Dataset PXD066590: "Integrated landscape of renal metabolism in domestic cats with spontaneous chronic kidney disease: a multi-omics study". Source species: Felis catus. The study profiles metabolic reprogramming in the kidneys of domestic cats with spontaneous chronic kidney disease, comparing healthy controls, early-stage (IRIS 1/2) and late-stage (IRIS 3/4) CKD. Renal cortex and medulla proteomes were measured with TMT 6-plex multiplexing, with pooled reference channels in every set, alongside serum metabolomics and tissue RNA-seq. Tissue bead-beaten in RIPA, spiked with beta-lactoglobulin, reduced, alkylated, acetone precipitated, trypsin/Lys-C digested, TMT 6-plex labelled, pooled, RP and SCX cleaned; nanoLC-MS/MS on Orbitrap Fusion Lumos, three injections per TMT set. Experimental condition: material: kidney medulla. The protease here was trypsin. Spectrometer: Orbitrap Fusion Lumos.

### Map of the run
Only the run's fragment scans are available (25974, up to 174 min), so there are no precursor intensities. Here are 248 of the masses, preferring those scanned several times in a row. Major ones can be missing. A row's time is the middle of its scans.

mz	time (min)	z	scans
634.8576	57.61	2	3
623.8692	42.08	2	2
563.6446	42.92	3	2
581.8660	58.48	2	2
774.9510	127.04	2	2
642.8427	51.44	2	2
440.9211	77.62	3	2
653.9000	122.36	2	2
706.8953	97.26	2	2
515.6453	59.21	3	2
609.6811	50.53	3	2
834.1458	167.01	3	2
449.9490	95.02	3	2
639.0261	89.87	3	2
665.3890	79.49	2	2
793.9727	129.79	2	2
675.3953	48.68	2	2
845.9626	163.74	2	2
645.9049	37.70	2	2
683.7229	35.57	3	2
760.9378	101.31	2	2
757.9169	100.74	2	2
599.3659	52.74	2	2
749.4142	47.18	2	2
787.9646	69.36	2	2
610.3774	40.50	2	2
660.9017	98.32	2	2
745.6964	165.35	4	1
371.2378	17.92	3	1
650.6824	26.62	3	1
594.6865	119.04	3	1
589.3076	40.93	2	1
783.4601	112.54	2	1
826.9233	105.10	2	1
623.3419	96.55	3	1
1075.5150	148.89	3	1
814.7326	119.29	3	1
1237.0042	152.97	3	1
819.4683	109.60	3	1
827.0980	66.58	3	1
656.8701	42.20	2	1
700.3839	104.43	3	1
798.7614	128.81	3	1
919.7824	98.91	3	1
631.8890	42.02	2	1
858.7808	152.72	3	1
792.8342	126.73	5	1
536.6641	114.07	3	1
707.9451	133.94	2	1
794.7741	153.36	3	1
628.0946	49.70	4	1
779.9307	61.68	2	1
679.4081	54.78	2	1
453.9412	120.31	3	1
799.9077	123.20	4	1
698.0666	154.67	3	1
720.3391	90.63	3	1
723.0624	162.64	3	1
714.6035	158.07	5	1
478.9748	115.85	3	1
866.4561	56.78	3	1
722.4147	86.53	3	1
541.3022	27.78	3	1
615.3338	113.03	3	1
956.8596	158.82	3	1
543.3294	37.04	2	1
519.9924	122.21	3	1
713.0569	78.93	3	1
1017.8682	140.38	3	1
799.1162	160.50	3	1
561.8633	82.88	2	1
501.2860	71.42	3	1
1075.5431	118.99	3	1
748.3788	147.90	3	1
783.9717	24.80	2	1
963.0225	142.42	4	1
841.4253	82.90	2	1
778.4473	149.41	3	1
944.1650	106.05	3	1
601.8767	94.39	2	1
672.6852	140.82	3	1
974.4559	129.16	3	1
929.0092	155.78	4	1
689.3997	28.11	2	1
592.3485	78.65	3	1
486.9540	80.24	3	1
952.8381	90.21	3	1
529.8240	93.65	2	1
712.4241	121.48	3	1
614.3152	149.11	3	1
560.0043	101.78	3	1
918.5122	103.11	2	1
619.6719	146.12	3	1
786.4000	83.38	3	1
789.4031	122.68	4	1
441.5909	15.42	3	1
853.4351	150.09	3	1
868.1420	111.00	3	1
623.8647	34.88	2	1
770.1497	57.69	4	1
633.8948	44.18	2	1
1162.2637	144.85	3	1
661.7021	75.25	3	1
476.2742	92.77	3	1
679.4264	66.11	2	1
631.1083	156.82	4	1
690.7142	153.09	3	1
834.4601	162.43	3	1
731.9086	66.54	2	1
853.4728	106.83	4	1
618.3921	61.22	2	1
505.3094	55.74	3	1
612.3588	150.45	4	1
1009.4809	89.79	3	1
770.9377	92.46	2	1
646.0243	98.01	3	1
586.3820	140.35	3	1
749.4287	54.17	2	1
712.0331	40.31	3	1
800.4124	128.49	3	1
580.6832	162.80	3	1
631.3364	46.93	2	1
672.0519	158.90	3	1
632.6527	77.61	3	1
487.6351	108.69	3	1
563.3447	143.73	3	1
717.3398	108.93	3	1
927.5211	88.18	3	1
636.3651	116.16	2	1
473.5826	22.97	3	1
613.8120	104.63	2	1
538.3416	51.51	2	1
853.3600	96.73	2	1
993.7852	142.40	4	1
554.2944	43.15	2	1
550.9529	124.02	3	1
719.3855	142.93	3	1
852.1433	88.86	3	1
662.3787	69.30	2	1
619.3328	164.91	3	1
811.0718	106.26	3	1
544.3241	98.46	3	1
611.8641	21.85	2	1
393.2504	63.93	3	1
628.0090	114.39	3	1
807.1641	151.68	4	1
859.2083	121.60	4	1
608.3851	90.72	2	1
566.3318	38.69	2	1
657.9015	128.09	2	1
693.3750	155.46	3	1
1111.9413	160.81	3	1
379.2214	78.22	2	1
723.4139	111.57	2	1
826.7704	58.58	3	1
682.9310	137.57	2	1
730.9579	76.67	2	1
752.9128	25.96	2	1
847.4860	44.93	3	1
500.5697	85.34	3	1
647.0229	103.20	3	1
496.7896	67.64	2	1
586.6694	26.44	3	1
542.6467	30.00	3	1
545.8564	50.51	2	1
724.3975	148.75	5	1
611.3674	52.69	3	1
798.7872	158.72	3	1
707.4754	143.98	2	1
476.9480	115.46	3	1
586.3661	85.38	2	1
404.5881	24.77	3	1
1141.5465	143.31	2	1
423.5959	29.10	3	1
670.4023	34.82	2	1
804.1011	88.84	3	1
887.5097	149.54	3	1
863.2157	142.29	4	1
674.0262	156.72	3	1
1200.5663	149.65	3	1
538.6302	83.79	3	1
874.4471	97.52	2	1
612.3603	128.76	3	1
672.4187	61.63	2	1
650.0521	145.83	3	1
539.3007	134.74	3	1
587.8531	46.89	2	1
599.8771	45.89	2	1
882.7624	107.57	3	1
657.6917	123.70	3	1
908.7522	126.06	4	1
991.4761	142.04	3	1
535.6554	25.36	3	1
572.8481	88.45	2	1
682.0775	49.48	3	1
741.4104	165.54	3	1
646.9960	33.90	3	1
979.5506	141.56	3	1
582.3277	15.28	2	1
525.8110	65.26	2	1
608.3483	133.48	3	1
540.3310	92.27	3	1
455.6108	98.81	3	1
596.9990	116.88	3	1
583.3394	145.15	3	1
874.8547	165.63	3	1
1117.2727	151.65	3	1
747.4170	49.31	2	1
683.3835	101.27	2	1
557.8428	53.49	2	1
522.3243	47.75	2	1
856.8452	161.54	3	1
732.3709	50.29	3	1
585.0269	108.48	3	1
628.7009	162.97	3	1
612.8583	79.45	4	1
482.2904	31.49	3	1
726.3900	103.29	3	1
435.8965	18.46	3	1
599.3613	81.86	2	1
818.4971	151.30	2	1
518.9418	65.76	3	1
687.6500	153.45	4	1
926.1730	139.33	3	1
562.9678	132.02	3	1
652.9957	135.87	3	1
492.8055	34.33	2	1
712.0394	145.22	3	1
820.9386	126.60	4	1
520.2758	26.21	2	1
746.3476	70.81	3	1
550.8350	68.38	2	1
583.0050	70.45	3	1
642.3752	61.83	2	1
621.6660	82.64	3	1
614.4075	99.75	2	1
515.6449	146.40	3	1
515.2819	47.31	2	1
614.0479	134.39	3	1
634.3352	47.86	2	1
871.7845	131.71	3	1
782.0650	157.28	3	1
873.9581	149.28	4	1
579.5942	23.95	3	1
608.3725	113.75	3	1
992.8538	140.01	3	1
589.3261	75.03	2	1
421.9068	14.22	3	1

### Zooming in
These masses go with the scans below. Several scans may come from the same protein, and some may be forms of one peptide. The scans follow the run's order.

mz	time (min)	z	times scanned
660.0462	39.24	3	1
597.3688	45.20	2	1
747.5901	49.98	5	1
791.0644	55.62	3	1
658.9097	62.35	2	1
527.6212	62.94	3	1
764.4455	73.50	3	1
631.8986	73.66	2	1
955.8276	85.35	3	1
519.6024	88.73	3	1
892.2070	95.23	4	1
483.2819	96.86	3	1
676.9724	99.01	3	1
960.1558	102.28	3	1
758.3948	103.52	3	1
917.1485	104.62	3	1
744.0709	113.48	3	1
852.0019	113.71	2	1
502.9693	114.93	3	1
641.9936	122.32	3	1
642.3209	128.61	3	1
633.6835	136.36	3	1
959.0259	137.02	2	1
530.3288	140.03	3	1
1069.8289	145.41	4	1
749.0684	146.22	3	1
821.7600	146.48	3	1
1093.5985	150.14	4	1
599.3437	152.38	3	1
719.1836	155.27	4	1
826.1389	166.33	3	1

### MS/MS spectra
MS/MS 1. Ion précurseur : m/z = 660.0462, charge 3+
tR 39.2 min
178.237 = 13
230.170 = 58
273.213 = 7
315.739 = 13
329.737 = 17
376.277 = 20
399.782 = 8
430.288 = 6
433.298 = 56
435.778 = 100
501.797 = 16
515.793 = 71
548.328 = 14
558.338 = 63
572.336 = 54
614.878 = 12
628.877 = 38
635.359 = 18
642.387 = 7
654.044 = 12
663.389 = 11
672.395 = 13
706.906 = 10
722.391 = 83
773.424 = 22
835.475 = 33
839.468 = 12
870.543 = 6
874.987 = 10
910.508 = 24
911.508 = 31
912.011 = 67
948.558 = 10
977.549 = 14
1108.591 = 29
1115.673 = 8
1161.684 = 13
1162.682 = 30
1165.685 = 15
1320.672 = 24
Marked peaks: 376.277: y1 +K[+229.1629], 433.298: y2 +G, 548.328: y3 +D, 635.359: y4 +S, 722.391: y5 +S, 835.475: y6 +I, 948.558: y7 +I, 1108.591: y8 +C[+57.0215], 1320.672: y10 +PD, 839.468: y11++ +K[+229.1629], 329.737: b2++ +[+229.1629]-AK[+229.1629], 870.543: b4 +PD, 435.778: b4++, 515.793: b5++ +C[+57.0215], 572.336: b6++ +I, 628.877: b7++ +I, 672.395: b8++ +S, 773.424: b10++ +SD, 663.389: b8-H2O++, 706.906: b9-H2O++, 273.213: a1, 654.044: parent-H2O+++, 230.170: cleaved tag
ID: [+229.1629]-AK[+229.1629]PDC[+57.0215]IISSDGK[+229.1629]
Probability correct: 99%
Source protein: Fatty acid binding protein 5 (A0ABI7W789)

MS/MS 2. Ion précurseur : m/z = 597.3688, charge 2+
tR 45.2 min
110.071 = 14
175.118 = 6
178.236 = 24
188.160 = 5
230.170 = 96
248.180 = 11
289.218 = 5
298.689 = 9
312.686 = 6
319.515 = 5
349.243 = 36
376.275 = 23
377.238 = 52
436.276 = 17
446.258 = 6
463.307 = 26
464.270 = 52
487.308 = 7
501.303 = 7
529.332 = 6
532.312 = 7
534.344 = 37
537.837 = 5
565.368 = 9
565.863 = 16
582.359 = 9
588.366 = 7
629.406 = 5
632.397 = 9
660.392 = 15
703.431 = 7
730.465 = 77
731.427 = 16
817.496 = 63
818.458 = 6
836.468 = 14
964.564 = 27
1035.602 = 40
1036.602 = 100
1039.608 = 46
Marked peaks: 376.275: y1 +K[+229.1629], 463.307: y2 +S, 534.344: y3 +A, 730.465: y5 +PV, 817.496: y6 +S, 377.238: b1 +[+229.1629]-F, 464.270: b2 +S, 660.392: b4 +PV, 731.427: b5 +A, 818.458: b6 +S, 446.258: b2-H2O, 349.243: a1, 436.276: a2, 632.397: a4, 703.431: a5, 588.366: parent-H2O++, 230.170: cleaved tag
ID: [+229.1629]-FSPVASK[+229.1629]
Probability correct: 98%
Source protein: Zyxin (ZYX, A0ABI7YCF8)

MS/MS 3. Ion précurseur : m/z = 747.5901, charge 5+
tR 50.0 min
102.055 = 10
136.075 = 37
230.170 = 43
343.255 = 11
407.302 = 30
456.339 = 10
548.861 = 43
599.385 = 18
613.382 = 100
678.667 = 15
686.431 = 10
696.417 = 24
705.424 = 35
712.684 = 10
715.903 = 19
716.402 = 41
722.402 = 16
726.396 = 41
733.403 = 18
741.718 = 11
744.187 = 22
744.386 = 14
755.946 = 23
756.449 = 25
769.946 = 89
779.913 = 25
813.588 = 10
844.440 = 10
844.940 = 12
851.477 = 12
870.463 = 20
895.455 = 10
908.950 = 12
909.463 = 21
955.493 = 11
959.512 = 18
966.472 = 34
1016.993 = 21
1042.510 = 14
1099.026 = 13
Marked peaks: 733.403: y4, 870.463: y5 +H, 722.402: y8++ +TK[+229.1629]D, 779.913: y9++ +D, 844.440: y10++ +E, 908.950: y11++ +E, 966.472: y12++ +D, 1016.993: y13++ +T, 343.255: b1 +[+229.1629]-L, 456.339: b2 +L, 407.302: b3++ +K[+229.1629], 548.861: b6++ +PGE, 613.382: b7++ +E, 705.424: b9++ +PS, 769.946: b10++ +E, 851.477: b11++ +Y, 959.512: b13++ +TD, 955.493: b19+++, 696.417: b9-H2O++, 744.187: parent-NH3^5, 102.055: imm. E, 136.075: imm. Y, 230.170: cleaved tag, 744.386: parent-NH3^5 isotope, 844.940: y10++ isotope
ID: [+229.1629]-LLK[+229.1629]PGEEPSEYTDEEDTK[+229.1629]DHNK[+229.1629]QD
Probability correct: 99%
Source protein: Cytochrome b5 heme-binding domain-containing protein (PGRMC2, A0ABI7XCH6)

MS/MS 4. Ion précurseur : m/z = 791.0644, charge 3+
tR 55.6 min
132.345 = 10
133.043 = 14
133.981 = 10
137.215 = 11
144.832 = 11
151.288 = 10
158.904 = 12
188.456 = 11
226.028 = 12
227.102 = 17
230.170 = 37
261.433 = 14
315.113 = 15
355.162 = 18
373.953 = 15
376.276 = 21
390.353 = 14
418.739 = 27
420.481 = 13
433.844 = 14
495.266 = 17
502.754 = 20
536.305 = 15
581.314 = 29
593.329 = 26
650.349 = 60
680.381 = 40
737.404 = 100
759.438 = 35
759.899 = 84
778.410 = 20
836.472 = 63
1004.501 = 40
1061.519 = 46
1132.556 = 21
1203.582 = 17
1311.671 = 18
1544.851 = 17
Marked peaks: 376.276: y1 +K[+229.1629], 536.305: y2 +C[+57.0215], 593.329: y3 +G, 650.349: y4 +G, 778.410: y5 +Q, 1004.501: y7 +PE, 502.754: y7++, 1061.519: y8 +G, 1132.556: y9 +A, 1203.582: y10 +A, 581.314: b3 +[+229.1629]-TYS, 680.381: b4 +V, 737.404: b5 +G, 836.472: b6 +V, 227.102: internal PE, 355.162: internal PEQ, 133.043: imm. C(cam), 230.170: cleaved tag
ID: [+229.1629]-TYSVGVC[+57.0215]TAAAGPEQGGC[+57.0215]K[+229.1629]
Probability correct: 99%
Source protein: Insulin like growth factor 2 receptor (IGF2R, A0ABI7ZK70)

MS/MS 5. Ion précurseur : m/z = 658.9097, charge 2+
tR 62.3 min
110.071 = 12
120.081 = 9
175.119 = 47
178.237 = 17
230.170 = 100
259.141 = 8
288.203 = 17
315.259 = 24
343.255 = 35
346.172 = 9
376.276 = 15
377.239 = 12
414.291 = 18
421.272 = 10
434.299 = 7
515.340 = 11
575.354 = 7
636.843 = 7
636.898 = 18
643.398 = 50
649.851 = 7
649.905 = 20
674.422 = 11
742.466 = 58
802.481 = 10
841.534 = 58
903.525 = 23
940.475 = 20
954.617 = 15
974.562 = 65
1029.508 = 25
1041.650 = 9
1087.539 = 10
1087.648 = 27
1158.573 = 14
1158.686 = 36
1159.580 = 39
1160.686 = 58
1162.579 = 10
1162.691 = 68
Marked peaks: 175.119: y1 +R, 575.354: y5, 674.422: y6 +V, 802.481: y7 +Q, 903.525: y8 +T, 974.562: y9 +A, 343.255: b1 +[+229.1629]-L, 414.291: b2 +A, 515.340: b3 +T, 643.398: b4 +Q, 742.466: b5 +V, 841.534: b6 +V, 954.617: b7 +I, 1041.650: b8 +S, 259.141: y2-NH3, 346.172: y3-NH3, 315.259: a1, 649.905: parent-H2O++, 230.170: cleaved tag
ID: [+229.1629]-LATQVVISTR
Probability correct: 99%
Source protein: Flavin-containing monooxygenase (LOC101086441, A0ABI7WA93)

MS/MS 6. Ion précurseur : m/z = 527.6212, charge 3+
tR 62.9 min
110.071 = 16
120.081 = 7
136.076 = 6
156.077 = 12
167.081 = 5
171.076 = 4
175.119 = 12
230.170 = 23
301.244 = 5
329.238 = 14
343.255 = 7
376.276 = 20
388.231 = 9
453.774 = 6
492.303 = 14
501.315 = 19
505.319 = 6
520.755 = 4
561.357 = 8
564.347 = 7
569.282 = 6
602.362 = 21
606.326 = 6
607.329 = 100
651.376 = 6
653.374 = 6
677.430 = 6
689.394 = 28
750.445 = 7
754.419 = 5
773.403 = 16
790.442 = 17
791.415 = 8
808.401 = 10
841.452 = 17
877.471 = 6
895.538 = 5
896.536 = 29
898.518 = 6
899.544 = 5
Marked peaks: 175.119: y1 +R, 388.231: y3 +NV, 501.315: y4 +L, 602.362: y5 +T, 689.394: y6 +S, 790.442: y7 +T, 877.471: y8 +S, 329.238: b1 +[+229.1629]-V, 492.303: b2 +Y, 607.329: b3 +D, 791.415: b5 +PS, 773.403: b5-H2O, 301.244: a1, 136.076: imm. Y, 230.170: cleaved tag
ID: [+229.1629]-VYDPSTSTLNVR
Probability correct: 99%
Source protein: Collagen type XII alpha 1 chain (COL12A1, A0ABI7XGY5)

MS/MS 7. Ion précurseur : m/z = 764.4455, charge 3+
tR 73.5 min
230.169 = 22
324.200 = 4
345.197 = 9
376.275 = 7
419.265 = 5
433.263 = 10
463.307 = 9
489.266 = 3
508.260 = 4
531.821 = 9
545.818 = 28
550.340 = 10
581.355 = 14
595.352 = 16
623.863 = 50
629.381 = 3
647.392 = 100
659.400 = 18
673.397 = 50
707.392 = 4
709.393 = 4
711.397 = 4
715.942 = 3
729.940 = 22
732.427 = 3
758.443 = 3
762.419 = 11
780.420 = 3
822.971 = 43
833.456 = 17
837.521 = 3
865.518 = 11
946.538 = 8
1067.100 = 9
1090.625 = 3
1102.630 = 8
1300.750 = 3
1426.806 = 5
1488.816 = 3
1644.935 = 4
Marked peaks: 376.275: y1 +K[+229.1629], 463.307: y2 +S, 550.340: y3 +S, 647.392: y4 +P, 324.200: y4++, 762.419: y5 +D, 833.456: y6 +A, 946.538: y7 +I, 1102.630: y9 +GV, 1426.806: y12 +PQV, 345.197: b1 +[+229.1629]-D, 508.260: b2 +Y, 865.518: b3 +K[+229.1629], 433.263: b3++, 1090.625: b5 +PQ, 545.818: b5++, 595.352: b6++ +V, 623.863: b7++ +G, 673.397: b8++ +V, 729.940: b9++ +I, 1644.935: b11 +AD, 822.971: b11++, 629.381: y4-H2O, 837.521: a3, 758.443: parent-H2O+++, 230.169: cleaved tag
ID: [+229.1629]-DYK[+229.1629]PQVGVIADPSSK[+229.1629]
Probability correct: 99%
Source protein: Collagen type XII alpha 1 chain (COL12A1, A0ABI7XGY5)

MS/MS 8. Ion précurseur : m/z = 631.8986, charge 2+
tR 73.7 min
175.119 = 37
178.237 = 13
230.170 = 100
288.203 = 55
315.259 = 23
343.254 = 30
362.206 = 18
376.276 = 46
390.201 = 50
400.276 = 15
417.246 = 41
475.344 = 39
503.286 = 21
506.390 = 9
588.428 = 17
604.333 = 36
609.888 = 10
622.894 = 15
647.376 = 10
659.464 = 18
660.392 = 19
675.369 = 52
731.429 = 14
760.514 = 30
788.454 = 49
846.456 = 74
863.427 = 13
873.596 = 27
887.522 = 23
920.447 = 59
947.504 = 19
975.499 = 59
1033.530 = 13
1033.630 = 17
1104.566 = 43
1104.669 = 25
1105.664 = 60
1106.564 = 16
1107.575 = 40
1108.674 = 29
Marked peaks: 376.276: y1 +K[+229.1629], 475.344: y2 +V, 588.428: y3 +I, 659.464: y4 +A, 760.514: y5 +T, 873.596: y6 +L, 390.201: b1 +[+229.1629]-C[+57.0215], 503.286: b2 +L, 604.333: b3 +T, 675.369: b4 +A, 788.454: b5 +I, 887.522: b6 +V, 362.206: a1, 647.376: a4, 622.894: parent-H2O++, 230.170: cleaved tag
ID: [+229.1629]-C[+57.0215]LTAIVK[+229.1629]
Probability correct: 99%
Source protein: Annexin (ANXA1, A0ABI7YAP7)

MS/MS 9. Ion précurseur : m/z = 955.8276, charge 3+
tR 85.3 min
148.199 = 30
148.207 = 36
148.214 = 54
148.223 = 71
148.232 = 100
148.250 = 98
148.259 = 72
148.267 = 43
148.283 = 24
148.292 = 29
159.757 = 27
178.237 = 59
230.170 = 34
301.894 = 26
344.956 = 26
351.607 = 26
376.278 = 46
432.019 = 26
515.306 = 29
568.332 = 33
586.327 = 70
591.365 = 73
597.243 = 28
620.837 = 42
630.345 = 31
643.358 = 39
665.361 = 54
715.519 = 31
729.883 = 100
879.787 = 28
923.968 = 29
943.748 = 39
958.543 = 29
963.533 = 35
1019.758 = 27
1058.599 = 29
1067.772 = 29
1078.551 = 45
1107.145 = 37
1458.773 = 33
Marked peaks: 376.278: y1 +K[+229.1629], 591.365: y3 +SQ, 963.533: y7, 1078.551: y8 +N[+0.9840], 958.543: b6, 586.327: b8++ +VN, 665.361: b10++ +SA, 1458.773: b11 +E, 729.883: b11++, 568.332: b3-H2O, 620.837: b9-H2O++, 230.170: cleaved tag
ID: [+229.1629]-RAELVC[+57.0215]VNSAEISEN[+0.9840]GSDLSQK[+229.1629]
Probability correct: 65%
Source protein: Retinoic acid induced 14 (RAI14, A0ABI7Y6W0), if the peptide is right

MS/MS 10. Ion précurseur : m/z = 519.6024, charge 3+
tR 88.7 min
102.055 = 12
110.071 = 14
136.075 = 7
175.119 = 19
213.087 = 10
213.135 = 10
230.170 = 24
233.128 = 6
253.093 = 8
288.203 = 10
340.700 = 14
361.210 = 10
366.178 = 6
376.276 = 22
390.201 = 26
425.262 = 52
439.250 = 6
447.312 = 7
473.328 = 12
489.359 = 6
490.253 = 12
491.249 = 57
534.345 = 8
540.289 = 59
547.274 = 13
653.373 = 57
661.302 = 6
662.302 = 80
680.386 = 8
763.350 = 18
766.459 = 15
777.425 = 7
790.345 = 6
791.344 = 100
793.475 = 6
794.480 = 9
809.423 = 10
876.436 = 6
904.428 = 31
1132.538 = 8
Marked peaks: 175.119: y1 +R, 288.203: y2 +L, 425.262: y3 +H, 213.135: y3++, 540.289: y4 +D, 653.373: y5 +L, 766.459: y6 +L, 361.210: b1 +[+229.1629]-M, 490.253: b2 +E, 547.274: b3 +G, 662.302: b4 +D, 791.344: b5 +E, 904.428: b6 +L, 1132.538: b8 +LD, 439.250: y7-H2O++, 763.350: a5, 876.436: a6, 253.093: internal DH, 366.178: internal LDH, 102.055: imm. E, 110.071: imm. H, 230.170: cleaved tag
ID: [+229.1629]-MEGDELLDHLR
Probability correct: 99%
Source protein: PNPLA domain-containing protein (MMP23B, A0ABI7YDC0)

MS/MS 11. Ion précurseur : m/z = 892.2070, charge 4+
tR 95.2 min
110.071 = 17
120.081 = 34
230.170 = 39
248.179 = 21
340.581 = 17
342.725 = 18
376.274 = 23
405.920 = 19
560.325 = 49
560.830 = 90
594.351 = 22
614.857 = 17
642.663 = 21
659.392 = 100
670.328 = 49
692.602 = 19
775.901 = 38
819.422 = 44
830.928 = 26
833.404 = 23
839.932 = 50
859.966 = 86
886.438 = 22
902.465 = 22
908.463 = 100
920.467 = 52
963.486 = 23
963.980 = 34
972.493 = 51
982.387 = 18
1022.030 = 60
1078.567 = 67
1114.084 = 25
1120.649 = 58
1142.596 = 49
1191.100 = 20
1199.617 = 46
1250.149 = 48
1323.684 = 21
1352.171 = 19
Marked peaks: 1120.649: y8, 560.830: y8++, 775.901: y11++ +EWD, 839.932: y12++ +Q, 908.463: y13++ +H, 972.493: y14++ +Q, 1022.030: y15++ +V, 1078.567: y16++ +L, 1114.084: y17++ +A, 1142.596: y18++ +G, 1199.617: y19++ +N, 1250.149: y20++ +T, 1323.684: y21++ +F, 560.325: b3 +[+229.1629]-TQT, 659.392: b4 +V, 819.422: b5 +C[+57.0215], 920.467: b6 +T, 830.928: y12-H2O++, 963.486: y14-H2O++, 963.980: y14-NH3++, 1191.100: y19-NH3++, 902.465: b6-H2O, 110.071: imm. H, 120.081: imm. F, 230.170: cleaved tag
ID: [+229.1629]-TQTVC[+57.0215]TFTNGALVQHQEWDGK[+229.1629]ESTITR
Probability correct: 99%
Source protein: Fatty acid binding protein 5 (A0ABI7W789)

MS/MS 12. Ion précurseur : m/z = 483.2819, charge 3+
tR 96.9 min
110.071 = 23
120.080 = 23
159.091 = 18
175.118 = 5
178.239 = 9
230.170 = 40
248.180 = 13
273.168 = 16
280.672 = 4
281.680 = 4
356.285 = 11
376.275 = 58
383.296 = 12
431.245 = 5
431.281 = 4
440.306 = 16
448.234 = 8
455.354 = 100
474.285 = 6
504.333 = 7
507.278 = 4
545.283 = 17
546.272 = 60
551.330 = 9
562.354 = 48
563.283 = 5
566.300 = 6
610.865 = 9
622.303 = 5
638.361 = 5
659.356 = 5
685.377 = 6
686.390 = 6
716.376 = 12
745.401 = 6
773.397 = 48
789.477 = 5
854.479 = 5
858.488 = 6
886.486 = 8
Marked peaks: 376.275: y1 +K[+229.1629], 562.354: y2 +W, 281.680: y2++, 789.477: y5 +GGL, 431.245: b2 +[+229.1629]-SN, 546.272: b3 +D, 659.356: b4 +I, 716.376: b5 +G, 773.397: b6 +G, 886.486: b7 +L, 273.168: y2-NH3++, 745.401: a6, 858.488: a7, 159.091: imm. W, 230.170: cleaved tag
ID: [+229.1629]-SNDIGGLWK[+229.1629]
Probability correct: 99%
Source protein: Flavin-containing monooxygenase (LOC101086441, A0ABI7WA93)

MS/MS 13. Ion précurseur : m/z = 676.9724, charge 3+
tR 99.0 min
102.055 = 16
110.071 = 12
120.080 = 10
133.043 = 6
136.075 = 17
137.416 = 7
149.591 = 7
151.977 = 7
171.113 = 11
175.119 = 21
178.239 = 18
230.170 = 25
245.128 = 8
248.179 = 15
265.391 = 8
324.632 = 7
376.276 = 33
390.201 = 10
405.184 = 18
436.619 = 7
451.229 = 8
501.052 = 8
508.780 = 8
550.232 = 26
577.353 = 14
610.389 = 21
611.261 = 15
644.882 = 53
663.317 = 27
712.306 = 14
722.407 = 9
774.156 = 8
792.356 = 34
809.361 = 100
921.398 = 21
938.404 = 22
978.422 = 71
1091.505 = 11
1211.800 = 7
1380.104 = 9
Marked peaks: 175.119: y1 +R, 451.229: y3 +FE, 611.261: y4 +C[+57.0215], 712.306: y5 +T, 809.361: y6 +P, 405.184: y6++, 938.404: y7 +E, 390.201: b1 +[+229.1629]-C[+57.0215], 550.232: b2 +C[+57.0215], 663.317: b3 +L, 792.356: b4 +E, 921.398: b5 +E, 978.422: b6 +G, 1091.505: b7 +L, 171.113: internal GL, 102.055: imm. E, 120.080: imm. F, 133.043: imm. C(cam), 230.170: cleaved tag
ID: [+229.1629]-C[+57.0215]C[+57.0215]LEEGLEPTC[+57.0215]FER
Probability correct: 99%
Source protein: Flavin-containing monooxygenase (LOC101086441, A0ABI7WA93)

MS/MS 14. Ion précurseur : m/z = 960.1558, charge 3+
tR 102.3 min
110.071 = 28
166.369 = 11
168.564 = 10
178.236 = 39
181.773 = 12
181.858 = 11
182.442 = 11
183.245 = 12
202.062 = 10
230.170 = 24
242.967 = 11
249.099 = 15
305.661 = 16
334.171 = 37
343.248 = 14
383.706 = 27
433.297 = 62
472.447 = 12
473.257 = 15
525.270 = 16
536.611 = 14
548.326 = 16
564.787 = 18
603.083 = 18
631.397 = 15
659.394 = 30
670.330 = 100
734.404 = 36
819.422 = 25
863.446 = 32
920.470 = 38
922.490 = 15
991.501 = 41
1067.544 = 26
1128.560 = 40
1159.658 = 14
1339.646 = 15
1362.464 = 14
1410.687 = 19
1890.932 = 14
Compared with scan 11, this peptide measures about 687.35 Da lighter. Recurring here: that scan's b4, b5 and b6. Moved by the same mass, divided by the ion's charge: that scan's y8 to 433.297 (y2 here), y13++ to 564.787 (y7++ here).
Marked peaks: 433.297: y2 +GK[+229.1629], 548.326: y3 +D, 734.404: y4 +W, 863.446: y5 +E, 991.501: y6 +Q, 1128.560: y7 +H, 564.787: y7++, 659.394: b4, 819.422: b5 +C[+57.0215], 920.470: b6 +T, 1067.544: b7 +F, 1339.646: b10 +TNG, 1410.687: b11 +A, 631.397: a4, 110.071: imm. H, 230.170: cleaved tag
ID: [+229.1629]-TQTVC[+57.0215]TFTNGALVQHQEWDGK[+229.1629]
Probability correct: 99%
Source protein: Fatty acid binding protein 5 (A0ABI7W789)

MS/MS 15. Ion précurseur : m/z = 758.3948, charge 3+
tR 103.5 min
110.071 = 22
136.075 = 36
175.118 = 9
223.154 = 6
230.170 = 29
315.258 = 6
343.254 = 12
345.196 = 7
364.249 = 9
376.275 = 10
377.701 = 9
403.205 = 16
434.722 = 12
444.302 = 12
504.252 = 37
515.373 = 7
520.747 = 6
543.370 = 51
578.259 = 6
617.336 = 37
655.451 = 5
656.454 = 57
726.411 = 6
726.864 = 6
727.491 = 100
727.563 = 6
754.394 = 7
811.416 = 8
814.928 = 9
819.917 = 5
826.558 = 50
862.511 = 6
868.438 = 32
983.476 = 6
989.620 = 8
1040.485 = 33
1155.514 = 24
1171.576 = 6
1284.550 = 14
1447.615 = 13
Marked peaks: 175.118: y1 +R, 403.205: y4 +GNG, 504.252: y5 +T, 617.336: y6 +L, 754.394: y7 +H, 377.701: y7++, 811.416: y8 +G, 868.438: y9 +G, 434.722: y9++, 1040.485: y11 +GD, 520.747: y11++, 1155.514: y12 +D, 578.259: y12++, 1284.550: y13 +E, 1447.615: y14 +Y, 343.254: b1 +[+229.1629]-I, 444.302: b2 +T, 543.370: b3 +V, 656.454: b4 +I, 727.491: b5 +A, 826.558: b6 +V, 989.620: b7 +Y, 819.917: b14-H2O++, 315.258: a1, 515.373: a3, 110.071: imm. H, 136.075: imm. Y, 230.170: cleaved tag
ID: [+229.1629]-ITVIAVYEDGDGGHLTGNGR
Probability correct: 99%
Source protein: Collagen type XII alpha 1 chain (COL12A1, A0ABI7XGY5)

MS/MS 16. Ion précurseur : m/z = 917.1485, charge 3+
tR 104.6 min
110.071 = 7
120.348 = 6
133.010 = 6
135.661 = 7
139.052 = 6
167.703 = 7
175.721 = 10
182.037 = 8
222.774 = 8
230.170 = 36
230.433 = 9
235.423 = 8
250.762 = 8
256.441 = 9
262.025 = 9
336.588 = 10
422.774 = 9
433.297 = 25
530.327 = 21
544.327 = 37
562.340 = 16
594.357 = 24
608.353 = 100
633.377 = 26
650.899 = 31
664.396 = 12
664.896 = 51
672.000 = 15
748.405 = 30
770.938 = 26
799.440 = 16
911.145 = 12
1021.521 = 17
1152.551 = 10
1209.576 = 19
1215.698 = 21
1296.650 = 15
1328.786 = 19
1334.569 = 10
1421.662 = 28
Marked peaks: 433.297: y2 +GK[+229.1629], 562.340: y3 +E, 633.377: y4 +A, 748.405: y5 +D, 1021.521: y7 +C[+57.0215]I, 1152.551: y8 +M, 1209.576: y9 +G, 1421.662: y11 +PD, 544.327: b5++, 1215.698: b6 +Q, 608.353: b6++, 1328.786: b7 +I, 664.896: b7++, 770.938: b9++ +PD, 799.440: b10++ +G, 911.145: parent-H2O+++, 230.170: cleaved tag
ID: [+229.1629]-LEK[+229.1629]EEQIPDGMC[+57.0215]IDAEGK[+229.1629]
Probability correct: 99%
Source protein: Regucalcin (RGN, A0ABI7W8U4)

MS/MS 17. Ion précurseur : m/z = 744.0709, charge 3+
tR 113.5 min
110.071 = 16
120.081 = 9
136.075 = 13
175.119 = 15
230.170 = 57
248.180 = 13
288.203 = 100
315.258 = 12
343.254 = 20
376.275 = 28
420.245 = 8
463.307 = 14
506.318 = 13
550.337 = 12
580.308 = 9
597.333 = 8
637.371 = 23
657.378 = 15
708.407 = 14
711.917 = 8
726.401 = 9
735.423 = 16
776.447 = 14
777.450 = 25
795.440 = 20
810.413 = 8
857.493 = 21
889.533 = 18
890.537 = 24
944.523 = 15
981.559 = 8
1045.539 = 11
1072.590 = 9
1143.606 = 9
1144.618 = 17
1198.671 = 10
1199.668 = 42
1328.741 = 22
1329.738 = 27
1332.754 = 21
Marked peaks: 376.275: y1 +K[+229.1629], 463.307: y2 +S, 550.337: y3 +S, 637.371: y4 +S, 708.407: y5 +A, 795.440: y6 +S, 1045.539: y8 +SY, 657.378: b4, 857.493: b6 +SL, 944.523: b7 +S, 1072.590: b8 +Q, 726.401: b5-H2O, 136.075: imm. Y, 230.170: cleaved tag
ID: [+229.1629]-EALNSLSQLSYSASSSK[+229.1629]
Probability correct: 99%
Source protein: Retinoic acid induced 14 (RAI14, A0ABI7Y6W0)

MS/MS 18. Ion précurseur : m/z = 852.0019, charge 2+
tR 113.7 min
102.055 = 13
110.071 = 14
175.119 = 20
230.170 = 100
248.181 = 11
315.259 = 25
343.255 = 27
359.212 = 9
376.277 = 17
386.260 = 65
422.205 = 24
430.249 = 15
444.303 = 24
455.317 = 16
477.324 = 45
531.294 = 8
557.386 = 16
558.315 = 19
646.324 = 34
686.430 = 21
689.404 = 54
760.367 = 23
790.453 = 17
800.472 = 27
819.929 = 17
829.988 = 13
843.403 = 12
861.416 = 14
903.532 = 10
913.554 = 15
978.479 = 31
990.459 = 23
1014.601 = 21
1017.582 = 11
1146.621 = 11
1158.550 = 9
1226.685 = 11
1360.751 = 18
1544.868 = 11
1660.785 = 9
Marked peaks: 376.277: y1 +K[+229.1629], 477.324: y2 +T, 689.404: y4 +PD, 790.453: y5 +T, 903.532: y6 +L, 1017.582: y7 +N, 1146.621: y8 +E, 1360.751: y10 +TL, 343.255: b1 +[+229.1629]-I, 444.303: b2 +T, 557.386: b3 +L, 686.430: b4 +E, 800.472: b5 +N, 913.554: b6 +L, 1014.601: b7 +T, 1226.685: b9 +PD, 315.259: a1, 102.055: imm. E, 230.170: cleaved tag
ID: [+229.1629]-ITLENLTPDTK[+229.1629]
Probability correct: 99%
Source protein: Collagen type XII alpha 1 chain (COL12A1, A0ABI7XGY5)

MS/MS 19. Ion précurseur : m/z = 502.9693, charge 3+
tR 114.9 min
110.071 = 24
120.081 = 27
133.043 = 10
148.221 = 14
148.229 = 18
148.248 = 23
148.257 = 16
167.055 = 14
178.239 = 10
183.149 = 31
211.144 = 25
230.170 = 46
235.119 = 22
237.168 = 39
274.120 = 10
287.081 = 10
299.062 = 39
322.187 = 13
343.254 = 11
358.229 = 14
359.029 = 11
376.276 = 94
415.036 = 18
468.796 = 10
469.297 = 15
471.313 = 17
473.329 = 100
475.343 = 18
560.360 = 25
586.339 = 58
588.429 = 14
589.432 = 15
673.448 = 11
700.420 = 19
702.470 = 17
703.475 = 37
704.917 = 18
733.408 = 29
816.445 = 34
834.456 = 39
Marked peaks: 376.276: y1 +K[+229.1629], 473.329: y2 +P, 237.168: y2++, 560.360: y3 +S, 673.448: y4 +L, 358.229: b1 +[+229.1629]-Q, 471.313: b2 +L, 586.339: b3 +D, 733.408: b4 +F, 834.456: b5 +T, 816.445: b5-H2O, 120.081: imm. F, 230.170: cleaved tag
ID: [+229.1629]-QLDFTLSPK[+229.1629]
Probability correct: 99%
Source protein: P-type domain-containing protein (MGAM, A0ABI7Z024)

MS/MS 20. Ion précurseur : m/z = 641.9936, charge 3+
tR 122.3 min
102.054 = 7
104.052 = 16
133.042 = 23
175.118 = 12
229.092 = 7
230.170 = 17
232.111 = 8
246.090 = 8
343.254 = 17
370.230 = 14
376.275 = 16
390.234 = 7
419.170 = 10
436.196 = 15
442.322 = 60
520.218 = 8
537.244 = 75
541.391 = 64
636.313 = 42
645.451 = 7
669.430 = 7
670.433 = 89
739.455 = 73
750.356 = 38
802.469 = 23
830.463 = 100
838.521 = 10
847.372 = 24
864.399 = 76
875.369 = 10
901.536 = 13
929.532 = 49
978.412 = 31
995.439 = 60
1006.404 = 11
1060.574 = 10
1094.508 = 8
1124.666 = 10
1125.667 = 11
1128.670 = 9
Marked peaks: 175.118: y1 +R, 436.196: y3 +C[+57.0215]T, 537.244: y4 +T, 636.313: y5 +V, 750.356: y6 +N, 864.399: y7 +N, 995.439: y8 +M, 1094.508: y9 +V, 343.254: b1 +[+229.1629]-L, 442.322: b2 +V, 541.391: b3 +V, 670.433: b4 +E, 830.463: b5 +C[+57.0215], 929.532: b6 +V, 1060.574: b7 +M, 419.170: y3-NH3, 520.218: y4-NH3, 847.372: y7-NH3, 978.412: y8-NH3, 802.469: a5, 901.536: a6, 229.092: internal NN, 246.090: internal MN, 102.054: imm. E, 104.052: imm. M, 133.042: imm. C(cam), 230.170: cleaved tag
ID: [+229.1629]-LVVEC[+57.0215]VMNNVTC[+57.0215]TR
Probability correct: 99%
Source protein: Fatty acid binding protein 5 (A0ABI7W789)

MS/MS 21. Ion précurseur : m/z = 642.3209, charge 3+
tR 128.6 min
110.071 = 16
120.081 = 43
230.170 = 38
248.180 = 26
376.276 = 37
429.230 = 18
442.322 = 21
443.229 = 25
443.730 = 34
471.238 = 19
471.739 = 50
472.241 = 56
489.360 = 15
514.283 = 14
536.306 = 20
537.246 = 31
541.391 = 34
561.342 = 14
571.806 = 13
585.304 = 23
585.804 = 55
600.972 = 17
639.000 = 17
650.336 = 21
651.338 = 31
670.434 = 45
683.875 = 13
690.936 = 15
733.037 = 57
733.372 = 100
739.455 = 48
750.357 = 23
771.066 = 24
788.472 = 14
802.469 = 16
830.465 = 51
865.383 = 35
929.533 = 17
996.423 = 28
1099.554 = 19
Compared with scan 20, the neutral mass is about 0.98 Da heavier. Shared peaks include scan 20's b2, b3, b4, b5, b6, y4 and y6. Shifted by that mass: that scan's y7 to 865.383, y8 to 996.423.
Marked peaks: 537.246: y4, 750.357: y6 +NV, 865.383: y7 +N[+0.9840], 996.423: y8 +M, 442.322: b2 +[+229.1629]-LV, 541.391: b3 +V, 670.434: b4 +E, 830.465: b5 +C[+57.0215], 929.533: b6 +V, 802.469: a5, 230.170: cleaved tag
ID: [+229.1629]-LVVEC[+57.0215]VMN[+0.9840]NVTC[+57.0215]TR
Probability correct: 98%
Source protein: Fatty acid binding protein 5 (A0ABI7W789)

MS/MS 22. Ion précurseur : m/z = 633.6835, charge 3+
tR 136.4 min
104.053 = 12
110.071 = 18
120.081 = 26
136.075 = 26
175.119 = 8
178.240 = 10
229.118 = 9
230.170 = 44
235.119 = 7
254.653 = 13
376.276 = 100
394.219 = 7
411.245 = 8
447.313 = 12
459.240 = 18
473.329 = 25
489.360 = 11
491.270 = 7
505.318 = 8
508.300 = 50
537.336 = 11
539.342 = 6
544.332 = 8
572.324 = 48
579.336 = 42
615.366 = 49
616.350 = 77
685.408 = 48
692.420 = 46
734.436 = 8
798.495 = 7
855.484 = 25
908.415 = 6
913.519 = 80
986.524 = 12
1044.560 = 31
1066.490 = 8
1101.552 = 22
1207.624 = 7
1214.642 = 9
Marked peaks: 175.119: y1 +R, 411.245: y3 +HV, 508.300: y4 +P, 254.653: y4++, 579.336: y5 +A, 692.420: y6 +L, 855.484: y7 +Y, 986.524: y8 +M, 1101.552: y9 +D, 1214.642: y10 +L, 459.240: b2 +[+229.1629]-DN, 572.324: b3 +L, 685.408: b4 +L, 798.495: b5 +L, 913.519: b6 +D, 1044.560: b7 +M, 1207.624: b8 +Y, 394.219: y3-NH3, 491.270: y4-NH3, 544.332: a3, 229.118: internal LD, 235.119: internal PH, 104.053: imm. M, 110.071: imm. H, 136.075: imm. Y, 230.170: cleaved tag
ID: [+229.1629]-DNLLLDMYLAPHVR
Probability correct: 99%
Source protein: PCI domain-containing protein (GPS1, A0ABI7XVV1)

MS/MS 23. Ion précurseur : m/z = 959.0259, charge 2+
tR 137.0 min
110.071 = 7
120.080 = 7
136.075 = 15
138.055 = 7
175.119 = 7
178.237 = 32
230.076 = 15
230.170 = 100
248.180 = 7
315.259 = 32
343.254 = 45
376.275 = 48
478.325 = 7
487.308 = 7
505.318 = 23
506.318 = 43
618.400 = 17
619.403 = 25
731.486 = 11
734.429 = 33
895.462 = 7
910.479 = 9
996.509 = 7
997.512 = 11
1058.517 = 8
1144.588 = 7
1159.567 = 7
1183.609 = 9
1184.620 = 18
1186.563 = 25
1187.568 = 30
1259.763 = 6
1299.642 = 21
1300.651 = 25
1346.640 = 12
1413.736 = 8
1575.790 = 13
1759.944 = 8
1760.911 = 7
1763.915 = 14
Marked peaks: 376.275: y1 +K[+229.1629], 505.318: y2 +E, 618.400: y3 +I, 731.486: y4 +I, 343.254: b1 +[+229.1629]-I, 506.318: b2 +Y, 619.403: b3 +I, 734.429: b4 +D, 1186.563: b7 +C[+57.0215]YE, 1299.642: b8 +I, 487.308: y2-H2O, 315.259: a1, 478.325: a2, 136.075: imm. Y, 230.170: cleaved tag, 1187.568: b7 isotope, 1300.651: b8 isotope
ID: [+229.1629]-IYIDC[+57.0215]YEIIEK[+229.1629]
Probability correct: 99%
Source protein: Collagen type XII alpha 1 chain (COL12A1, A0ABI7XGY5)

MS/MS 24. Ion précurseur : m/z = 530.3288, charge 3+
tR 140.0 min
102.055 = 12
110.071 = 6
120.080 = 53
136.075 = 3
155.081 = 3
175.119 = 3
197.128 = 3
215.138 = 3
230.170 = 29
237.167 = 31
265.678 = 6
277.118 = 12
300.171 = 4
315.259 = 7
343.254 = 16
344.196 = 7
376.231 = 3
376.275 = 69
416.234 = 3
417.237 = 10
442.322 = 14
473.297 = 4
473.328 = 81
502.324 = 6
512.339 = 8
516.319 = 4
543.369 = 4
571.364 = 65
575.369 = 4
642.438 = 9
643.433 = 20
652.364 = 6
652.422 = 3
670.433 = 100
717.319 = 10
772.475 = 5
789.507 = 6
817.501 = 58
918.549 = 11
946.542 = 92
Marked peaks: 376.275: y1 +K[+229.1629], 473.328: y2 +P, 237.167: y2++, 265.678: y3++ +G, 643.433: y4 +I, 772.475: y5 +E, 343.254: b1 +[+229.1629]-I, 442.322: b2 +V, 571.364: b3 +E, 670.433: b4 +V, 817.501: b5 +F, 946.542: b6 +E, 512.339: y3-H2O, 652.422: b4-H2O, 315.259: a1, 543.369: a3, 642.438: a4, 789.507: a5, 918.549: a6, 155.081: internal GP, 277.118: internal FE, 102.055: imm. E, 120.080: imm. F, 230.170: cleaved tag
ID: [+229.1629]-IVEVFEIGPK[+229.1629]
Probability correct: 99%
Source protein: Collagen type XII alpha 1 chain (COL12A1, A0ABI7XGY5)

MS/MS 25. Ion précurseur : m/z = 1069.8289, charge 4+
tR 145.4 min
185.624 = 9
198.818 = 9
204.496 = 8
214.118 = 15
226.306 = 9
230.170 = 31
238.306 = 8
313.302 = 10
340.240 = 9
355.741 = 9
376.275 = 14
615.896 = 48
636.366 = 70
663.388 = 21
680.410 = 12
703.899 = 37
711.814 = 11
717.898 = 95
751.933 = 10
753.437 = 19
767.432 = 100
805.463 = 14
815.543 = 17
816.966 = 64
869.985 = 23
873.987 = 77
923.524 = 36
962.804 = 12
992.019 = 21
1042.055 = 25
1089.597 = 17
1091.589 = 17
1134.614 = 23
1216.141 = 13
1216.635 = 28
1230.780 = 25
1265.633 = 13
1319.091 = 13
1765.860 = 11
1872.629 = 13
Marked peaks: 376.275: y1 +K[+229.1629], 663.388: y4 +GTE, 1230.780: y7 +PLK[+229.1629], 615.896: y7++, 680.410: y8++ +E, 805.463: y10++ +YS, 869.985: y11++ +E, 992.019: y13++ +ED, 1134.614: y16++ +SVV, 1216.141: y17++ +Y, 815.543: b3 +[+229.1629]-DLK[+229.1629], 636.366: b7++, 717.898: b8++ +Y, 767.432: b9++ +V, 816.966: b10++ +V, 873.987: b11++ +N, 923.524: b12++ +V, 1089.597: b15-NH3++, 214.118: internal VN, 230.170: cleaved tag, 1216.635: y17++ isotope
ID: [+229.1629]-DLK[+229.1629]PETEYVVNVYSVVEDEYSEPLK[+229.1629]GTEK[+229.1629]
Probability correct: 99%
Source protein: Collagen type XII alpha 1 chain (COL12A1, A0ABI7XGY5)

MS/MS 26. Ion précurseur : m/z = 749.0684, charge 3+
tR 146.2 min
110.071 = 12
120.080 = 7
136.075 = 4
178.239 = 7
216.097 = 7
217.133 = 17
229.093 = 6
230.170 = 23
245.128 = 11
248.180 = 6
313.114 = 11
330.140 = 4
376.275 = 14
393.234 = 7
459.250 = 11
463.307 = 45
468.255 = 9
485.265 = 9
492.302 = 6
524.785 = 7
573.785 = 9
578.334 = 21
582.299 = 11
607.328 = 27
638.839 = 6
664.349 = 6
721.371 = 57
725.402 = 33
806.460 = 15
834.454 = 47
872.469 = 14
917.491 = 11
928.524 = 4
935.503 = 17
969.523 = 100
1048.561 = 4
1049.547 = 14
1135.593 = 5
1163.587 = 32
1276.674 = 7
Marked peaks: 376.275: y1 +K[+229.1629], 463.307: y2 +S, 578.334: y3 +D, 725.402: y4 +F, 872.469: y5 +F, 969.523: y6 +P, 485.265: y6++, 393.234: b1 +[+229.1629]-Y, 492.302: b2 +V, 607.328: b3 +D, 664.349: b4 +G, 721.371: b5 +G, 834.454: b6 +I, 935.503: b7 +T, 1049.547: b8 +N, 1163.587: b9 +N, 1276.674: b10 +I, 917.491: b7-H2O, 806.460: a6, 1135.593: a9, 216.097: internal TN, 217.133: internal PF-CO, 229.093: internal NN, 245.128: internal PF, 330.140: internal TNN, 120.080: imm. F, 136.075: imm. Y, 230.170: cleaved tag
ID: [+229.1629]-YVDGGITNNIPFFDSK[+229.1629]
Probability correct: 99%
Source protein: PNPLA domain-containing protein (MMP23B, A0ABI7YDC0)

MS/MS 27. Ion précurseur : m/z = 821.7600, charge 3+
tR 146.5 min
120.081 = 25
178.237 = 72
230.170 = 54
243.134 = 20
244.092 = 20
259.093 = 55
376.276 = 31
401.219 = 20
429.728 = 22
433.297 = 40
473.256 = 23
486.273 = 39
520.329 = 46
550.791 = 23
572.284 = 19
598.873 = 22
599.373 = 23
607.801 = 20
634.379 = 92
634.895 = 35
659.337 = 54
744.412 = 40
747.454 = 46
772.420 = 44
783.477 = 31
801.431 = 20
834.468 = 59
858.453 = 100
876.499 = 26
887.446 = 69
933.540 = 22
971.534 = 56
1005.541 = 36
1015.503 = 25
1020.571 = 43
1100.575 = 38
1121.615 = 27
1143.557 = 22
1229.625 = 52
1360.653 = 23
Marked peaks: 834.468: y8, 933.540: y9 +V, 1020.571: y10 +S, 1121.615: y11 +T, 473.256: b2 +[+229.1629]-EN, 659.337: b3 +W, 772.420: b4 +L, 887.446: b5 +D, 1015.503: b6 +Q, 1143.557: b7 +Q, 230.170: cleaved tag
ID: [+229.1629]-ENWLDQQAQTSVSALTSSLR
Probability correct: 99%
Source protein: Sex hormone-binding globulin (SHBG, A0ABI8A7Z9)
Likely also present: [+229.1629]-VAGTGEGGLEEMVEELNSGK[+229.1629], 3+, precursor 822.09. Ions: 376.276: y1, 433.297: y2, 520.329: y3, 744.412: b6, 747.454: y5, 801.431: b7, 858.453: b8, 876.499: y6, 971.534: b9, 1005.541: y7, 1100.575: b10, 1229.625: b11, 1360.653: b12

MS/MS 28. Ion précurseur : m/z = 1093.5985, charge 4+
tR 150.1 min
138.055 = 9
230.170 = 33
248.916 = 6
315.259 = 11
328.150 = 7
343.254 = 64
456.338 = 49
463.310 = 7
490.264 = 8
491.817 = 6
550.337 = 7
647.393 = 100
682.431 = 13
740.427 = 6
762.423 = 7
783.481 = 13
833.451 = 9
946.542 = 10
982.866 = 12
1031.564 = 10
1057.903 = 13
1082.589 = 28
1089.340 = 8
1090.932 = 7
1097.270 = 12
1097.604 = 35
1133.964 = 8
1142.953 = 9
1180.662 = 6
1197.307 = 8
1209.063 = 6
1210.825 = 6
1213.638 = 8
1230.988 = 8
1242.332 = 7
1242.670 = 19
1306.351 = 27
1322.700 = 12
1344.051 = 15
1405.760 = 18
Relative to scan 7, the neutral mass is about 2080.05 Da heavier. Recurring here: scan 7's y2, y3, y4, y5, y6 and y7.
Marked peaks: 463.310: y2 +SK[+229.1629], 550.337: y3 +S, 647.393: y4 +P, 762.423: y5 +D, 833.451: y6 +A, 946.542: y7 +I, 1031.564: y15++, 1097.270: y25+++, 343.254: b1 +[+229.1629]-L, 456.338: b2 +L, 682.431: b4 +PE, 783.481: b5 +T, 1082.589: b8 +PSD, 1242.332: b29+++, 315.259: a1, 1089.340: parent-NH3++++, 328.150: internal PET, 230.170: cleaved tag, 1097.604: y25+++ isotope, 1242.670: b29+++ isotope
ID: [+229.1629]-LLPETPSDPFAIWQITDRDYK[+229.1629]PQVGVIADPSSK[+229.1629]
Probability correct: 90%
Source protein: Collagen type XII alpha 1 chain (COL12A1, A0ABI7XGY5)

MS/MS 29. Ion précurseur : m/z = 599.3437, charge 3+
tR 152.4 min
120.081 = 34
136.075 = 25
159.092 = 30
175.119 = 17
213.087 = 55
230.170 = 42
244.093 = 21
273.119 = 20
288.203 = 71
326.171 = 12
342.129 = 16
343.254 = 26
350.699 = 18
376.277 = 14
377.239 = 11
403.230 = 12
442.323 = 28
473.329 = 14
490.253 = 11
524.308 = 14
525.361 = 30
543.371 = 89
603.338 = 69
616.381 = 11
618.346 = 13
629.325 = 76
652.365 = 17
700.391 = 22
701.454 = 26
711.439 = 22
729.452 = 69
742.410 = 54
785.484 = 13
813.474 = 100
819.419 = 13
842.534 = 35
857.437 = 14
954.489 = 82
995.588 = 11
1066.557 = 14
Marked peaks: 175.119: y1 +R, 288.203: y2 +I, 403.230: y3 +D, 629.325: y5 +PE, 742.410: y6 +I, 857.437: y7 +D, 954.489: y8 +P, 343.254: b1 +[+229.1629]-L, 442.323: b2 +V, 543.371: b3 +T, 729.452: b4 +W, 842.534: b5 +L, 525.361: b3-H2O, 711.439: b4-H2O, 701.454: a4, 213.087: internal PD, 326.171: internal LPD, 342.129: internal PED, 159.092: imm. W, 230.170: cleaved tag
ID: [+229.1629]-LVTWLPDIPEDIR
Probability correct: 99%
Source protein: PNPLA domain-containing protein (MMP23B, A0ABI7YDC0)

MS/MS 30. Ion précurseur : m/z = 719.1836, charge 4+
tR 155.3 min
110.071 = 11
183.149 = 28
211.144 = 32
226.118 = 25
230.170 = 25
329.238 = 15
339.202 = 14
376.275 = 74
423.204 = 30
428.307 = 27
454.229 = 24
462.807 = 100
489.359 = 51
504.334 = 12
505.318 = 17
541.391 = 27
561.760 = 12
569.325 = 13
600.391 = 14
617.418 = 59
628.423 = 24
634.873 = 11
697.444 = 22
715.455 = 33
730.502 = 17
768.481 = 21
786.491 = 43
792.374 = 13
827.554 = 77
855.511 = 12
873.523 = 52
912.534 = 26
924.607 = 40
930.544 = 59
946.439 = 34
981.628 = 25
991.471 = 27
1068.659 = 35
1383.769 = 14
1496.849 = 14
Marked peaks: 376.275: y1 +K[+229.1629], 489.359: y2 +L, 617.418: y3 +Q, 730.502: y4 +L, 827.554: y5 +P, 924.607: y6 +P, 462.807: y6++, 981.628: y7 +G, 1068.659: y8 +S, 329.238: b1 +[+229.1629]-V, 428.307: b2 +V, 541.391: b3 +L, 628.423: b4 +S, 715.455: b5 +S, 786.491: b6 +A, 873.523: b7 +S, 930.544: b8 +G, 1383.769: b12, 1496.849: b13 +L, 600.391: y3-NH3, 697.444: b5-H2O, 768.481: b6-H2O, 855.511: b7-H2O, 912.534: b8-H2O, 183.149: internal LP-CO, 211.144: internal LP, 226.118: internal PQ, 339.202: internal PQL, 454.229: internal PQLD, 230.170: cleaved tag
ID: [+229.1629]-VVLSSASGPQLDLPLVSGPPLQLK[+229.1629]
Probability correct: 99%
Source protein: Sex hormone-binding globulin (SHBG, A0ABI8A7Z9)

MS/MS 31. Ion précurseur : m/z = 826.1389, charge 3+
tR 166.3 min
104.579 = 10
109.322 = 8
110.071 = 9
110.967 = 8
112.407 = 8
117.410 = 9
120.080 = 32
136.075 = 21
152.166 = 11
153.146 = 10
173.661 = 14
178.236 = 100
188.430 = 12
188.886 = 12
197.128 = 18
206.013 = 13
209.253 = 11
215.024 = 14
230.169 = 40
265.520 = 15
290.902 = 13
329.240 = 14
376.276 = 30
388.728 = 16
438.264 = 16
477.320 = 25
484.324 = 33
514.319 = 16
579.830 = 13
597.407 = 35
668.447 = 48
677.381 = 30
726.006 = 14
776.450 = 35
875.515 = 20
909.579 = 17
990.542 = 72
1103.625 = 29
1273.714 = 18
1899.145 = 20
Marked peaks: 484.324: y4, 597.407: y5 +L, 668.447: y6 +A, 909.579: y8 +QL, 329.240: b1 +[+229.1629]-V, 514.319: b3 +GQ, 677.381: b4 +Y, 776.450: b5 +V, 875.515: b6 +V, 990.542: b7 +D, 1103.625: b8 +L, 1273.714: b10-H2O, 197.128: internal PV, 120.080: imm. F, 136.075: imm. Y, 230.169: cleaved tag
ID: [+229.1629]-VGQYVVDLTSFEQLALPVLR
Probability correct: 99%
Source protein: Nucleoside-triphosphatase, cancer-related (NTPCR, A0ABI7YAE4)

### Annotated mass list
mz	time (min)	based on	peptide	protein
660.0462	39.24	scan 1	[+229.1629]-AK[+229.1629]PDC[+57.0215]IISSDGK[+229.1629]	Fatty acid binding protein 5 (A0ABI7W789)
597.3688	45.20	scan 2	[+229.1629]-FSPVASK[+229.1629]	ZYX
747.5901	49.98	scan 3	[+229.1629]-LLK[+229.1629]PGEEPSEYTDEEDTK[+229.1629]DHNK[+229.1629]QD	PGRMC2
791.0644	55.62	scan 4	[+229.1629]-TYSVGVC[+57.0215]TAAAGPEQGGC[+57.0215]K[+229.1629]	IGF2R
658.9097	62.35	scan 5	[+229.1629]-LATQVVISTR	Flavin-containing monooxygenase (A0ABI7WA93)
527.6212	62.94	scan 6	[+229.1629]-VYDPSTSTLNVR	COL12A1
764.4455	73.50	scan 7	[+229.1629]-DYK[+229.1629]PQVGVIADPSSK[+229.1629]	COL12A1
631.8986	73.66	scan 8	[+229.1629]-C[+57.0215]LTAIVK[+229.1629]	ANXA1
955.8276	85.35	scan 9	[+229.1629]-RAELVC[+57.0215]VNSAEISEN[+0.9840]GSDLSQK[+229.1629] (uncertain)	RAI14, if the peptide is right
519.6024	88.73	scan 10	[+229.1629]-MEGDELLDHLR	MMP23B
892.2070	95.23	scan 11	[+229.1629]-TQTVC[+57.0215]TFTNGALVQHQEWDGK[+229.1629]ESTITR	Fatty acid binding protein 5 (A0ABI7W789)
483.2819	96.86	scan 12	[+229.1629]-SNDIGGLWK[+229.1629]	Flavin-containing monooxygenase (A0ABI7WA93)
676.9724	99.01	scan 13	[+229.1629]-C[+57.0215]C[+57.0215]LEEGLEPTC[+57.0215]FER	Flavin-containing monooxygenase (A0ABI7WA93)
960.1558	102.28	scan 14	[+229.1629]-TQTVC[+57.0215]TFTNGALVQHQEWDGK[+229.1629]	Fatty acid binding protein 5 (A0ABI7W789)
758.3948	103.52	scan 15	[+229.1629]-ITVIAVYEDGDGGHLTGNGR	COL12A1
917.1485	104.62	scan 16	[+229.1629]-LEK[+229.1629]EEQIPDGMC[+57.0215]IDAEGK[+229.1629]	RGN
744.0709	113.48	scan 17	[+229.1629]-EALNSLSQLSYSASSSK[+229.1629]	RAI14
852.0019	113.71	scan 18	[+229.1629]-ITLENLTPDTK[+229.1629]	COL12A1
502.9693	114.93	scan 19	[+229.1629]-QLDFTLSPK[+229.1629]	MGAM
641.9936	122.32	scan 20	[+229.1629]-LVVEC[+57.0215]VMNNVTC[+57.0215]TR	Fatty acid binding protein 5 (A0ABI7W789)
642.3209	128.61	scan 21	[+229.1629]-LVVEC[+57.0215]VMN[+0.9840]NVTC[+57.0215]TR	Fatty acid binding protein 5 (A0ABI7W789)
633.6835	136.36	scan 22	[+229.1629]-DNLLLDMYLAPHVR	GPS1
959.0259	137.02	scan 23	[+229.1629]-IYIDC[+57.0215]YEIIEK[+229.1629]	COL12A1
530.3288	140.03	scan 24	[+229.1629]-IVEVFEIGPK[+229.1629]	COL12A1
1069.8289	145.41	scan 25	[+229.1629]-DLK[+229.1629]PETEYVVNVYSVVEDEYSEPLK[+229.1629]GTEK[+229.1629]	COL12A1
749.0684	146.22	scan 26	[+229.1629]-YVDGGITNNIPFFDSK[+229.1629]	MMP23B
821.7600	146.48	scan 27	[+229.1629]-ENWLDQQAQTSVSALTSSLR	SHBG
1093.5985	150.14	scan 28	[+229.1629]-LLPETPSDPFAIWQITDRDYK[+229.1629]PQVGVIADPSSK[+229.1629]	COL12A1
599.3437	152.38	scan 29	[+229.1629]-LVTWLPDIPEDIR	MMP23B
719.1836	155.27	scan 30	[+229.1629]-VVLSSASGPQLDLPLVSGPPLQLK[+229.1629]	SHBG
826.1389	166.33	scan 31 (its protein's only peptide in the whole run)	[+229.1629]-VGQYVVDLTSFEQLALPVLR	NTPCR (rests on one peptide)

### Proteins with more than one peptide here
- Scans 1, 11, 14, 20 and 21: 4 peptides of Fatty acid binding protein 5 (A0ABI7W789). These scans cover residues 234-245, 278-304 and 311-324 of its 330 residues.
- Scans 5, 12 and 13: 3 peptides of Flavin-containing monooxygenase (LOC101086441, A0ABI7WA93). These scans cover residues 20-42 and 206-215 of its 532 residues.
- Scans 6, 7, 15, 18, 23, 24, 25 and 28: 8 peptides of Collagen type XII alpha 1 chain (COL12A1, A0ABI7XGY5). These scans cover residues 777-787, 1225-1234, 1443-1471, 1851-1862, 2092-2111, 2584-2616 and 2661-2671 of its 3062 residues.
- Scans 10, 26 and 29: 3 peptides of PNPLA domain-containing protein (MMP23B, A0ABI7YDC0). These scans cover residues 304-319, 434-444 and 510-522 of its 596 residues.
- Scans 27 and 30: 2 peptides of Sex hormone-binding globulin (SHBG, A0ABI8A7Z9). These scans cover residues 188-207 and 278-301 of its 394 residues.